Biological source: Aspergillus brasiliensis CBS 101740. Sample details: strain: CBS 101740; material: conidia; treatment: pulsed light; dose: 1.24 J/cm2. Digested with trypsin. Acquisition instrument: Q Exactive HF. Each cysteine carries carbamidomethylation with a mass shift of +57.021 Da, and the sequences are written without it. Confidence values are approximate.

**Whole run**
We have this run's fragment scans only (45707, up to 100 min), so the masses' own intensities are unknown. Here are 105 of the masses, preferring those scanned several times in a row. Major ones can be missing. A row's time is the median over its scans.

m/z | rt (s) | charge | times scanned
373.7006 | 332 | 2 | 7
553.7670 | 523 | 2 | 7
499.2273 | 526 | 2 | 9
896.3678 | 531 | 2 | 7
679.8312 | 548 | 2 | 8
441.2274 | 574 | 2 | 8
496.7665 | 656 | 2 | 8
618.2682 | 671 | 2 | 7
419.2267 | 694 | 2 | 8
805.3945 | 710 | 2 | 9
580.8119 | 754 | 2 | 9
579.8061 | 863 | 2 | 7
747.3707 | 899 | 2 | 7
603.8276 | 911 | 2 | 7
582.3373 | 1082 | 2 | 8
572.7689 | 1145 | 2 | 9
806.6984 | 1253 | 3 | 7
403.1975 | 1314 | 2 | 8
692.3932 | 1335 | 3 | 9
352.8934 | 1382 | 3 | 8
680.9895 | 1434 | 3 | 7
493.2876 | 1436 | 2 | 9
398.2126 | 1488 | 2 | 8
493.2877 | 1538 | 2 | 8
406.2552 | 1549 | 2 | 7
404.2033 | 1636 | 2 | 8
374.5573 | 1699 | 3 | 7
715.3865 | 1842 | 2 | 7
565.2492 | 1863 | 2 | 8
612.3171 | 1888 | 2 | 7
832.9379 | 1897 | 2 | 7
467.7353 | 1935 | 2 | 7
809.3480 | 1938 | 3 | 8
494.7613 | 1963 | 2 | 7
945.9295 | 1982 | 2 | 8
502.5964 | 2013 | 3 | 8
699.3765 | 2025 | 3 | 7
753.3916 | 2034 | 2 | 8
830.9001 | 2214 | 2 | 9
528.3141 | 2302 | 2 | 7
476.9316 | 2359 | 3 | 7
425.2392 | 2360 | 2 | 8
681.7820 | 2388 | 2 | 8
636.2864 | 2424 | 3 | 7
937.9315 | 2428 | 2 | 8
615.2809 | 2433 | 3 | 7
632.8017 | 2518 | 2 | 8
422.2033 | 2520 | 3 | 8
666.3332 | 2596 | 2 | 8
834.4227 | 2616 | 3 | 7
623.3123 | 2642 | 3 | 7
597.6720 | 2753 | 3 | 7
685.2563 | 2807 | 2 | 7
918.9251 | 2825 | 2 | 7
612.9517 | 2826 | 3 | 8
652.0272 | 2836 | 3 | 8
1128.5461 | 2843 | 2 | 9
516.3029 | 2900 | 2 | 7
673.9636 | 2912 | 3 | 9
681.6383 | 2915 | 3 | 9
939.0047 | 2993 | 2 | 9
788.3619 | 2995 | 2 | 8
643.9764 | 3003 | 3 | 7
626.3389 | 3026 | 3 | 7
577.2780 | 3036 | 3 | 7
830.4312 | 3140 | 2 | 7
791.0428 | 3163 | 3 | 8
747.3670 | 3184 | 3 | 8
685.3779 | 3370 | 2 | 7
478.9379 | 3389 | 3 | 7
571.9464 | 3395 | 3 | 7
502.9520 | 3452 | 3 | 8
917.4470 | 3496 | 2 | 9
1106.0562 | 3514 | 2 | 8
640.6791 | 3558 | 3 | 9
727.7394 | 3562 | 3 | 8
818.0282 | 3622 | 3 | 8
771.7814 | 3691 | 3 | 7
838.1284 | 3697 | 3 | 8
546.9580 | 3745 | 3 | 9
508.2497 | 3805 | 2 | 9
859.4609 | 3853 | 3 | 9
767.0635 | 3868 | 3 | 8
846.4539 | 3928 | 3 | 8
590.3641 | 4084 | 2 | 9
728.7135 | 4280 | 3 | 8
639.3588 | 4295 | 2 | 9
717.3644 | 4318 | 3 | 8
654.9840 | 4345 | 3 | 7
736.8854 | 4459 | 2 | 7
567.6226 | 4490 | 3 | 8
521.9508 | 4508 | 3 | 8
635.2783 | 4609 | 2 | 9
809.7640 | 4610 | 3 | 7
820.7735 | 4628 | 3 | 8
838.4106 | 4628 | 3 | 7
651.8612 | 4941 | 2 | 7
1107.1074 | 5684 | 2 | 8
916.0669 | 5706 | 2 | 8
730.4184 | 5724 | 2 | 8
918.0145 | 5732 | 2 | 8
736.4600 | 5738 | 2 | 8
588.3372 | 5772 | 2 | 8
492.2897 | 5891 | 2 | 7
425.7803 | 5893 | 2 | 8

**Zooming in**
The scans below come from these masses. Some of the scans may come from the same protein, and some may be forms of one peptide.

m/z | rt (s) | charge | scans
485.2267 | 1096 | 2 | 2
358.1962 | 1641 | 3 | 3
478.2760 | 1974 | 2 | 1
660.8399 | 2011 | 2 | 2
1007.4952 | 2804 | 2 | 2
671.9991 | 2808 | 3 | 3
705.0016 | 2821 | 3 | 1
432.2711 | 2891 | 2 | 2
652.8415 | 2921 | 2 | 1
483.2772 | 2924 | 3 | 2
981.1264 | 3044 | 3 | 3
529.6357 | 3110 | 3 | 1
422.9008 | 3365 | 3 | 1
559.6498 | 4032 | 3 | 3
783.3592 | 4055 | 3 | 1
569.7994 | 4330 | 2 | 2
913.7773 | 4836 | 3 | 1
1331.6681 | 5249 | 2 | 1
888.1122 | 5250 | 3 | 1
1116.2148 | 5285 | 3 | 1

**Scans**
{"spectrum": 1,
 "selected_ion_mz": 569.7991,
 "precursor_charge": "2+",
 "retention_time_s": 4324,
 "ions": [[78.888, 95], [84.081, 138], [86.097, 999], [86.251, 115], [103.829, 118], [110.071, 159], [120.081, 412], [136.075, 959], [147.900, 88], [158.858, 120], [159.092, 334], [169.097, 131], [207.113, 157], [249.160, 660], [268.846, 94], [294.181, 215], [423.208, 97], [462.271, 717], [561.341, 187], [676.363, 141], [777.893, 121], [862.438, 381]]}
Annotation: 294.18: y2, 462.27: y4, 561.34: y5, 676.36: y6, 862.44: y7, 423.21: y7-NH3(2+), 249.16: a2, 169.10: int. PA, 84.08: immonium K-NH3, 86.10: immonium L/I, 120.08: immonium F, 136.08: immonium Y, 159.09: immonium W
Ranked matches:
* LYWDVPAFK (prob. 0.99)

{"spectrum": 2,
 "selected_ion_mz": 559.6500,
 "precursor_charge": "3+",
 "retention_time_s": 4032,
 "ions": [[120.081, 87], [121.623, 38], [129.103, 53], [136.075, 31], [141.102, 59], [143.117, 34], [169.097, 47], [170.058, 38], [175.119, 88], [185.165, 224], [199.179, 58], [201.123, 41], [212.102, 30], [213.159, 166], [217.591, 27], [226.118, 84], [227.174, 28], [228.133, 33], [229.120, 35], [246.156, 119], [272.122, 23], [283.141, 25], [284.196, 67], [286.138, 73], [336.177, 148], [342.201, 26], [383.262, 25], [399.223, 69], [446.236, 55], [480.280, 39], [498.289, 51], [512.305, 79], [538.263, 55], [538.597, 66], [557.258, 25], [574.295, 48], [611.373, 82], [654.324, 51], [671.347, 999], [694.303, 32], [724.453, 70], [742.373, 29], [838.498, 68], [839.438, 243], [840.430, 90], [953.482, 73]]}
Annotation: 175.12: y1, 246.16: y2, 446.24: y4, 574.30: y5, 671.35: y6, 336.18: y6(2+), 742.37: y7, 839.44: y8, 953.48: y9, 213.16: b2, 284.20: b3, 383.26: b4, 498.29: b5, 611.37: b6, 724.45: b7, 838.50: b8, 557.26: y5-NH3, 654.32: y6-NH3, 480.28: b5-H2O, 185.17: a2, 141.10: int. PA-CO, 169.10: int. PA, 199.18: int. LL-CO, 201.12: int. DL-CO, 212.10: int. NP, 226.12: int. PQ, 227.17: int. LL, 228.13: int. LN, 229.12: int. DL, 272.12: int. AEA, 283.14: int. NPA, 286.14: int. AVD, 342.20: int. DLL, 399.22: int. LAVD
Ranked matches:
* VLAVDLLNPAPQAEAR (prob. 0.99)

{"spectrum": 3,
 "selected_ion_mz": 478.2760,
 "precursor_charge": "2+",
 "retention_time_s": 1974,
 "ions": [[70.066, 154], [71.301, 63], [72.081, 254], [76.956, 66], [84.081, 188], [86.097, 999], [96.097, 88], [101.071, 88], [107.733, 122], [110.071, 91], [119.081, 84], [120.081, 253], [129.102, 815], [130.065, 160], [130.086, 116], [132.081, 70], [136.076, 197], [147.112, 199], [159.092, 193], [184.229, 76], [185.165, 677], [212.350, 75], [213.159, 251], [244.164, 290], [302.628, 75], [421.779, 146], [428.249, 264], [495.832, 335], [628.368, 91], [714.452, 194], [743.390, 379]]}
Annotation: 147.11: y1, 244.16: y2, 428.25: y4, 628.37: y6, 743.39: y7, 213.16: b2, 129.10: y1-H2O, 130.09: y1-NH3, 185.17: a2, 70.07: immonium P, 72.08: immonium V, 84.08: immonium K-NH3, 86.10: immonium L/I
Ranked matches:
* LVDSLPSPK (prob. 0.99)

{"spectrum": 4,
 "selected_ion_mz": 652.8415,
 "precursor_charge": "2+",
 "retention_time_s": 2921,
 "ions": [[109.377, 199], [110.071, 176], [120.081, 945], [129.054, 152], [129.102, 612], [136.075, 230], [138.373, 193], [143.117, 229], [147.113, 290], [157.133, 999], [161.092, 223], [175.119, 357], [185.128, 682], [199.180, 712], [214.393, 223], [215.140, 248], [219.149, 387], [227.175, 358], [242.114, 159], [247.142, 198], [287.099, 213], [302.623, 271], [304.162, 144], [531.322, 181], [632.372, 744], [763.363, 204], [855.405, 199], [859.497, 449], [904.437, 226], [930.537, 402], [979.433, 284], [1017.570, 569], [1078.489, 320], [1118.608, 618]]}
Annotation: 147.11: y1, 763.36: y6, 979.43: y8, 1078.49: y9, 227.18: b2, 129.10: y1-H2O, 199.18: a2
Ranked matches:
* IIVTDMDQIEK (prob. 0.90)
Looks chimeric with: AITSANITSLGVR, 2+, precursor 651.87. Ions: 175.12: y1, 185.13: b2, 531.32: y5, 632.37: y6, 859.50: y8, 930.54: y9, 1017.57: y10, 1118.61: y11

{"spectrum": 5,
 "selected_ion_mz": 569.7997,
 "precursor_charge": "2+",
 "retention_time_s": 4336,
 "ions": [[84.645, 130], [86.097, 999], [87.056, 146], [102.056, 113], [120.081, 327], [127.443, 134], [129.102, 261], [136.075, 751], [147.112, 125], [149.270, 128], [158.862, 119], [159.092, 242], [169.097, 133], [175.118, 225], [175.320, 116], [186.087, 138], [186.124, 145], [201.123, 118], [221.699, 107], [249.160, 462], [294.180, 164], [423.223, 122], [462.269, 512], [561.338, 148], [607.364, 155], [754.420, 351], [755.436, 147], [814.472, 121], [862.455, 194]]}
The same precursor as scan 1 and at about the same time. The peaks in common include that scan's y2, y4 and y5.
Annotation: 147.11: y1, 294.18: y2, 462.27: y4, 561.34: y5, 129.10: y1-H2O, 249.16: a2, 169.10: int. PA, 86.10: immonium L/I, 120.08: immonium F, 136.08: immonium Y, 159.09: immonium W
Ranked matches:
* LYWDVPAFK (prob. 0.99)

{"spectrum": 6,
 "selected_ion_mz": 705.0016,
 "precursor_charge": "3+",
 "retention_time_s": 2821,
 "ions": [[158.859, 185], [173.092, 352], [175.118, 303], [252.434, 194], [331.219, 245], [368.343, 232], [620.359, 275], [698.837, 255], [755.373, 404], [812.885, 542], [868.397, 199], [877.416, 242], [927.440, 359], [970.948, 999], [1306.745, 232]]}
Annotation: 175.12: y1, 331.22: y2, 698.84: y11(2+), 755.37: y12(2+), 812.89: y13(2+), 927.44: y15(2+), 970.95: y16(2+), 173.09: b2, 868.40: y14-NH3(2+)
Ranked matches:
* TASTQDIQFESSSVWDRR (prob. 0.90)

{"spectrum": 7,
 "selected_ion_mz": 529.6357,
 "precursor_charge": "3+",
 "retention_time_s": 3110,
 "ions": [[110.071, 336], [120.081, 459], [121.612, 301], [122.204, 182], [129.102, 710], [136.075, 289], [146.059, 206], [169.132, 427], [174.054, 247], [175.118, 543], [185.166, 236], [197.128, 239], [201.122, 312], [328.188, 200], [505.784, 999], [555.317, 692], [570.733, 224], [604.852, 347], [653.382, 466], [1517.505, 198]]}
Annotation: 175.12: y1, 505.78: y8(2+), 604.85: y10(2+), 653.38: y11(2+), 169.13: int. PV-CO, 197.13: int. PV, 110.07: immonium H, 120.08: immonium F
Ranked matches:
* (pyro)-QGLPVVPQGHLFRR (prob. 0.90)

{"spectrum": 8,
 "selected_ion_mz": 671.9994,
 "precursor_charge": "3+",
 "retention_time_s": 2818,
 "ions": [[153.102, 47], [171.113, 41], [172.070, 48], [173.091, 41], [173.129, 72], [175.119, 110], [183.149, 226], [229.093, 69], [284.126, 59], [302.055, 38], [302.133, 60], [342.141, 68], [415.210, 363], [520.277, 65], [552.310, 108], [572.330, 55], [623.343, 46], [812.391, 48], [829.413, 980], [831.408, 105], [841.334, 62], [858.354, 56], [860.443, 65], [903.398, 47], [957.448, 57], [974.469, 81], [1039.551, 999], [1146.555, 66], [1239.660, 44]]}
Annotation: 175.12: y1, 572.33: y4, 829.41: y6, 415.21: y6(2+), 1039.55: y8, 520.28: y8(2+), 1239.66: y10, 812.39: y6-NH3, 858.35: b10-H2O, 172.07: int. GN, 173.09: int. TA, 229.09: int. GGN, 284.13: int. TAE-H2O, 302.13: int. TAE
Ranked matches:
* AGGNSSTAETVPIPCHFIR (prob. 0.90)

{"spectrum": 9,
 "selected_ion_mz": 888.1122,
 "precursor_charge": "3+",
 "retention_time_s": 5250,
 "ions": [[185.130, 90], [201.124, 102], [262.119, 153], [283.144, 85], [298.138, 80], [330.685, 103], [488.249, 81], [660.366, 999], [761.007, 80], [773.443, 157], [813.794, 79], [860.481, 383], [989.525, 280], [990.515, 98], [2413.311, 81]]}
Annotation: 660.37: y6, 330.69: y6(2+), 773.44: y7, 860.48: y8, 989.53: y9, 262.12: b2, 201.12: int. SL, 488.25: int. PVYQ
Ranked matches:
* FNPVYQWLYFDSLESLPTSVTR (prob. 0.60)

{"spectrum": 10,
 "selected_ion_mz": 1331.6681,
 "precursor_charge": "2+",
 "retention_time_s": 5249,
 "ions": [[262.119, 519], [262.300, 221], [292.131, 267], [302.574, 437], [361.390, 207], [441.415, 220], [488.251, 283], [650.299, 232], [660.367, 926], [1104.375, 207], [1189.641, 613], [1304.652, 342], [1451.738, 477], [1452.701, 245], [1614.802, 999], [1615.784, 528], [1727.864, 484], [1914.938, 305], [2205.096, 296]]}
Annotation: 660.37: y6, 1189.64: y11, 1451.74: y13, 1614.80: y14, 2205.10: y18, 262.12: b2, 292.13: int. YQ, 488.25: int. PVYQ
Ranked matches:
* FNPVYQWLYFDSLESLPTSVTR (prob. 0.90)

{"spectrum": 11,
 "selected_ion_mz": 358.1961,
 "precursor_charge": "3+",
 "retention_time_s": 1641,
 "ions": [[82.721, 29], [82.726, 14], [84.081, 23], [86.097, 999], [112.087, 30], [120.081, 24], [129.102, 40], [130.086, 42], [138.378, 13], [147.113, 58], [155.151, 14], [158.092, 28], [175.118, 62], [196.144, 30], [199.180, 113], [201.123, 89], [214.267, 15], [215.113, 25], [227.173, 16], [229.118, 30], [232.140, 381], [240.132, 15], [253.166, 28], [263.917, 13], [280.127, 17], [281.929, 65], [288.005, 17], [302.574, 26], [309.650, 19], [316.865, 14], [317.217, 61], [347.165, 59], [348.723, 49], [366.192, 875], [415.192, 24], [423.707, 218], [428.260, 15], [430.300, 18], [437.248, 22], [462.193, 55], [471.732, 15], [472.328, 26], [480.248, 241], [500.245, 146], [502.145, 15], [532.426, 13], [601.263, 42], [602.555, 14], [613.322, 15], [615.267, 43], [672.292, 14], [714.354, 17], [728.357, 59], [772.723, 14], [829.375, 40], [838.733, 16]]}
Annotation: 175.12: y1, 232.14: y2, 347.17: y3, 462.19: y4, 309.65: y5(2+), 366.19: y6(2+), 423.71: y7(2+), 480.25: y8(2+), 227.17: b2, 158.09: y1-NH3, 215.11: y2-NH3, 601.26: y5-NH3, 714.35: y6-NH3, 829.38: y7-NH3, 415.19: y7-NH3(2+), 471.73: y8-NH3(2+), 199.18: a2, 201.12: int. LD-CO, 229.12: int. LD, 500.25: int. DLRD, 86.10: immonium L/I, 112.09: immonium R-NH3
Ranked matches:
* ILDLRDDGR (prob. 0.99)

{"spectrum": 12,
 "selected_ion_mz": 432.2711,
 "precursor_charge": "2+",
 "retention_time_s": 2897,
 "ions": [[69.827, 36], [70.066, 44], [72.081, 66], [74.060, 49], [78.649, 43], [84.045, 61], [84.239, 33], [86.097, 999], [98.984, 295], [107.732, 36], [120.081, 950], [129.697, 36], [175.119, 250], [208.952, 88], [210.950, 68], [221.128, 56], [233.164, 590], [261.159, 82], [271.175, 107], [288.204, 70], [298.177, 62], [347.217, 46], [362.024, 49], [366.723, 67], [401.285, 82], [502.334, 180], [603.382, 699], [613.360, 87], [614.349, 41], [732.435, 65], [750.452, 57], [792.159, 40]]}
Annotation: 175.12: y1, 288.20: y2, 401.29: y3, 502.33: y4, 603.38: y5, 750.45: y6, 261.16: b2, 271.18: y2-NH3, 732.44: y6-H2O, 366.72: y6-H2O(2+), 233.16: a2, 74.06: immonium T, 86.10: immonium L/I, 120.08: immonium F
Ranked matches:
* LFTTIIR (prob. 0.99)

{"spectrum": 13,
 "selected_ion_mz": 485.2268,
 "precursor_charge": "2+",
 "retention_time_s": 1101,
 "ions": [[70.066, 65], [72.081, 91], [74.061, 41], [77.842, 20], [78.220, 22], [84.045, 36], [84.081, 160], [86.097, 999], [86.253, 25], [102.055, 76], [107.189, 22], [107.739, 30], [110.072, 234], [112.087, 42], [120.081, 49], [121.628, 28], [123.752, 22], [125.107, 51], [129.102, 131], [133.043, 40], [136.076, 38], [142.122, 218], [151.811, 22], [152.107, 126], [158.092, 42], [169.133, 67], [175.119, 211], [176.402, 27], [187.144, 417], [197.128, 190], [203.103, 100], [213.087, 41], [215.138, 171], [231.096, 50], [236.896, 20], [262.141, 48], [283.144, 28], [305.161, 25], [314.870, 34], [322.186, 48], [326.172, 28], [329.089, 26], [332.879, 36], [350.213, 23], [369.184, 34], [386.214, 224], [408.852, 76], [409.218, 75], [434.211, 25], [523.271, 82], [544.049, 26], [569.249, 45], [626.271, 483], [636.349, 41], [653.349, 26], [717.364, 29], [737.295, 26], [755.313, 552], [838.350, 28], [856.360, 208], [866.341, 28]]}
Annotation: 175.12: y1, 322.19: y2, 409.22: y3, 569.25: y4, 626.27: y5, 755.31: y6, 856.36: y7, 215.14: b2, 158.09: y1-NH3, 305.16: y2-NH3, 838.35: y7-H2O, 197.13: b2-H2O, 326.17: b3-H2O, 187.14: a2, 203.10: int. TE-CO, 213.09: int. TE-H2O, 231.10: int. TE, 74.06: immonium T, 84.05: immonium E-H2O, 86.10: immonium L/I, 102.06: immonium E, 112.09: immonium R-NH3, 120.08: immonium F, 133.04: immonium C(cam)
Ranked matches:
* LTEGCSFR (prob. 0.99)

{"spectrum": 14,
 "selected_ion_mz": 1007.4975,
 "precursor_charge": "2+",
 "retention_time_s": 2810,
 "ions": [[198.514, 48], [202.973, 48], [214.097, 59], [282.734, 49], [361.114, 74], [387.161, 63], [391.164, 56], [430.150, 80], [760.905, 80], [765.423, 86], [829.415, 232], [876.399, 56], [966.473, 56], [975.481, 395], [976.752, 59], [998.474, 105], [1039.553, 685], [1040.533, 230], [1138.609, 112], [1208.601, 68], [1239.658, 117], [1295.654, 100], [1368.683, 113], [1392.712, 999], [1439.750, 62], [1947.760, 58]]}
Same neutral mass as scan 8, at another charge and at about the same time. Recurring here: scan 8's y6, y8 and y10.
Annotation: 829.42: y6, 1039.55: y8, 1138.61: y9, 1239.66: y10, 1368.68: y11, 1439.75: y12, 387.16: b5, 998.47: p-H2O(2+)
Ranked matches:
* AGGNSSTAETVPIPCHFIR (prob. 0.90)

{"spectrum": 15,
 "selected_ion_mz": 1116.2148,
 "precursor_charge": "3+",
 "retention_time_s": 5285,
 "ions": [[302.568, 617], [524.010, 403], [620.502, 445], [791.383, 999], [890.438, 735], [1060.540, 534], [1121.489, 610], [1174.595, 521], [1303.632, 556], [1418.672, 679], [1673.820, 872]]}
Annotation: 791.38: y7, 890.44: y8, 1060.54: y10, 1174.60: y11, 1303.63: y12, 1418.67: y13, 1121.49: b11, 1673.82: b17
Ranked matches:
* NFTVGDATGEEPVSGIVAAIDENGLVSALDETR (prob. 0.60)

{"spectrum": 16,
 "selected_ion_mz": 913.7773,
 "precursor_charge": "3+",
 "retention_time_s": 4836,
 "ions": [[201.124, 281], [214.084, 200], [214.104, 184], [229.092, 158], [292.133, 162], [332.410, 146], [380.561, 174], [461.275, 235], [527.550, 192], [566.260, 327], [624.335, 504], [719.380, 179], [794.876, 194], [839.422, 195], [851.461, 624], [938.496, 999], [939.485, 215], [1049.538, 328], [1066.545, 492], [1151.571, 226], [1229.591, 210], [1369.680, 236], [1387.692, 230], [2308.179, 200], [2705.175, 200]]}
Annotation: 461.28: y4, 624.34: y5, 851.46: y8, 938.50: y9, 1066.55: y10, 1387.69: y13, 566.26: b5, 1049.54: y10-NH3, 1369.68: y13-H2O, 201.12: int. SI
Ranked matches:
* GPYTFSIGDVSDLGTYQSGGIYSQVK (prob. 0.90)

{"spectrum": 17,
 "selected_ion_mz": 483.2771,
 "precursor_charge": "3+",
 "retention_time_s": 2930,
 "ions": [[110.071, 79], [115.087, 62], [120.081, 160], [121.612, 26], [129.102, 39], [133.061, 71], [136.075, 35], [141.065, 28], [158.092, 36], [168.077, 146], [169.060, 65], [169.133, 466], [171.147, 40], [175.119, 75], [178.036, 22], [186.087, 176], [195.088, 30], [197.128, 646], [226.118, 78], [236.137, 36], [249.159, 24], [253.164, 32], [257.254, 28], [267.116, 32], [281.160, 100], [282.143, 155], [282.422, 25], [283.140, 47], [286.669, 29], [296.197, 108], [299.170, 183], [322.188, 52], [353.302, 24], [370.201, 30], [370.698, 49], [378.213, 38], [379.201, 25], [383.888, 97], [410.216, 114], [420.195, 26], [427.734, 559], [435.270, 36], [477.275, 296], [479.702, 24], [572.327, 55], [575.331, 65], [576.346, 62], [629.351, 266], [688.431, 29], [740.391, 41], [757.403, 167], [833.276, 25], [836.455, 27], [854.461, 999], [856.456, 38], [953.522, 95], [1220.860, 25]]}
Annotation: 175.12: y1, 322.19: y2, 435.27: y3, 572.33: y4, 286.67: y4(2+), 629.35: y5, 757.40: y6, 854.46: y7, 427.73: y7(2+), 953.52: y8, 477.28: y8(2+), 575.33: y10(2+), 383.89: y10(3+), 186.09: b2, 299.17: b3, 740.39: y6-NH3, 370.70: y6-NH3(2+), 168.08: b2-H2O, 169.06: b2-NH3, 281.16: b3-H2O, 282.14: b3-NH3, 378.21: b4-H2O, 379.20: b4-NH3, 576.35: b6-H2O, 158.09: a2, 169.13: int. PV-CO, 195.09: int. GH, 197.13: int. PV, 226.12: int. PQ, 283.14: int. PQG, 296.20: int. PVV, 420.20: int. PQGH, 110.07: immonium H, 120.08: immonium F
Ranked matches:
* QGLPVVPQGHLFR (prob. 0.99)

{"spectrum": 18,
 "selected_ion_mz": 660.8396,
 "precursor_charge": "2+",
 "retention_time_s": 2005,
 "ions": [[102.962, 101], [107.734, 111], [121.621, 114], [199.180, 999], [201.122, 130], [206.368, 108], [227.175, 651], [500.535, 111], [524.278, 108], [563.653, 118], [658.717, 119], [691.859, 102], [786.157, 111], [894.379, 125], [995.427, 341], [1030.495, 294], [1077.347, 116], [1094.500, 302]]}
Compared with scan 4, this peptide measures about 16.00 Da heavier. The peaks in common include that scan's b2. Moved by the same mass: that scan's y8 to 995.43, y9 to 1094.50.
Annotation: 894.38: y7, 995.43: y8, 1094.50: y9, 227.18: b2, 199.18: a2, 201.12: int. VT
Ranked matches:
* IIVTDM(ox)DQIEK (prob. 0.90)

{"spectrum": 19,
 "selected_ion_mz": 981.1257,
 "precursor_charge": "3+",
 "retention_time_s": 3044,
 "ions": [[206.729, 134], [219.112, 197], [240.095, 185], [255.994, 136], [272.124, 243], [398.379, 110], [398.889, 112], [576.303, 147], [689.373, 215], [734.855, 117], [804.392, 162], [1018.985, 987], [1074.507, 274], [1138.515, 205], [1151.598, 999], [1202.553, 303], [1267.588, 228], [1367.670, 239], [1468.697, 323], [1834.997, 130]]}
Annotation: 689.37: y5, 804.39: y6, 1151.60: y9, 576.30: y9(2+), 1367.67: y11, 1468.70: y12, 734.86: y12(2+), 1018.99: y17(2+), 219.11: b2, 1074.51: y18-NH3(2+), 1138.52: y19-NH3(2+), 1202.55: y20-H2O(2+), 1267.59: y21-NH3(2+)
Ranked matches:
* FATAEEQQPEENVTTDPLHDYTHLR (prob. 0.90)

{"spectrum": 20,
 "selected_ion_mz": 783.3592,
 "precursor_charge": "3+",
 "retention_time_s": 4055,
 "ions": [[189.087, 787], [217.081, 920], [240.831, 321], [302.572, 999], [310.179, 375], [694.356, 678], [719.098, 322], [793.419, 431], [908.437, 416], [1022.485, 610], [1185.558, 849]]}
Annotation: 310.18: y2, 694.36: y6, 793.42: y7, 908.44: y8, 1022.49: y9, 1185.56: y10, 217.08: b2, 189.09: a2
Ranked matches:
* SEIDSSNEWIYNDVNNGVYK as its M+2 isotope (prob. 0.90)

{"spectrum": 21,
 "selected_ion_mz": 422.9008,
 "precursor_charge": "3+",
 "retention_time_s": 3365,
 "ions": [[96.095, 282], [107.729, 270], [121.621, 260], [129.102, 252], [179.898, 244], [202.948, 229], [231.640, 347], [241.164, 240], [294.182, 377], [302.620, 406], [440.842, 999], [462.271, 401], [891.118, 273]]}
Annotation: 294.18: y2, 462.27: y4, 231.64: y4(2+), 129.10: y1-H2O
Ranked matches:
* KLYWDVPAFK (prob. 0.60)

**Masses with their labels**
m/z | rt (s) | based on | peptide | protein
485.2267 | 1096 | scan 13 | LTEGCSFR | 40S ribosomal protein S27 (A0A1L9V2T0)
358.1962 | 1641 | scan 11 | ILDLRDDGR | Translation initiation factor 5A-like N-terminal domain-containing protein (A0A1L9ULJ6)
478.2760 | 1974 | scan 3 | LVDSLPSPK | Glutathione S-transferase omega-like 2 (A0A1L9U5A7)
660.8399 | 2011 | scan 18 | IIVTDM(ox)DQIEK | Glutathione S-transferase omega-like 2 (A0A1L9U5A7)
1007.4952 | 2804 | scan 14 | AGGNSSTAETVPIPCHFIR | Translation initiation factor 5A-like N-terminal domain-containing protein (A0A1L9ULJ6)
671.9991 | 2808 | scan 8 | AGGNSSTAETVPIPCHFIR | Translation initiation factor 5A-like N-terminal domain-containing protein (A0A1L9ULJ6)
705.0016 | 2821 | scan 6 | TASTQDIQFESSSVWDRR | Trehalase (A0A1L9US54)
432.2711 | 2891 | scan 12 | LFTTIIR | Glutathione S-transferase omega-like 2 (A0A1L9U5A7)
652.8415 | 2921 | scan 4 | IIVTDMDQIEK | Glutathione S-transferase omega-like 2 (A0A1L9U5A7)
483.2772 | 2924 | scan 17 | QGLPVVPQGHLFR | Translation initiation factor 5A-like N-terminal domain-containing protein (A0A1L9ULJ6)
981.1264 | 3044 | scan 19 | FATAEEQQPEENVTTDPLHDYTHLR | Glutathione S-transferase omega-like 2 (A0A1L9U5A7)
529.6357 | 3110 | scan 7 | (pyro)-QGLPVVPQGHLFRR | Translation initiation factor 5A-like N-terminal domain-containing protein (A0A1L9ULJ6)
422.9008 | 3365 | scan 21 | KLYWDVPAFK (uncertain) | Glutathione S-transferase omega-like 2 (A0A1L9U5A7), if the peptide is right
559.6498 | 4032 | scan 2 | VLAVDLLNPAPQAEAR | 40S ribosomal protein S27 (A0A1L9V2T0)
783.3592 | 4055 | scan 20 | SEIDSSNEWIYNDVNNGVYK as its M+2 isotope | Glutathione S-transferase omega-like 2 (A0A1L9U5A7)
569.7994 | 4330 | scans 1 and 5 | LYWDVPAFK | Glutathione S-transferase omega-like 2 (A0A1L9U5A7)
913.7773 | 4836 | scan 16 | GPYTFSIGDVSDLGTYQSGGIYSQVK | Glutathione S-transferase omega-like 2 (A0A1L9U5A7)
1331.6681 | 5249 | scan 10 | FNPVYQWLYFDSLESLPTSVTR | Glutathione S-transferase omega-like 2 (A0A1L9U5A7)
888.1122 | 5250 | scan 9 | FNPVYQWLYFDSLESLPTSVTR (uncertain) | Glutathione S-transferase omega-like 2 (A0A1L9U5A7), if the peptide is right
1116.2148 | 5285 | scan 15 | NFTVGDATGEEPVSGIVAAIDENGLVSALDETR (uncertain) | Glutathione S-transferase omega-like 2 (A0A1L9U5A7), if the peptide is right

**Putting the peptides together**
- Scans 1, 3, 4, 5, 10, 12, 16, 18, 19 and 20: 8 peptides of Glutathione S-transferase omega-like 2 (ASPBRDRAFT_59296, A0A1L9U5A7). These scans cover residues 240-265, 384-405, 466-476, 802-810, 1202-1226, 1289-1308, 1357-1363 and 1393-1401 of its 1447 residues. Scans 9, 15 and 21 may belong here too.
- Scans 2 and 13: 2 peptides of 40S ribosomal protein S27 (ASPBRDRAFT_191493, A0A1L9V2T0). These scans cover residues 398-413 and 469-476 of its 478 residues.
- Scans 7, 8, 11, 14 and 17: 4 peptides of Translation initiation factor 5A-like N-terminal domain-containing protein (ASPBRDRAFT_29489, A0A1L9ULJ6). These scans cover residues 384-402, 469-477 and 489-502 of its 538 residues.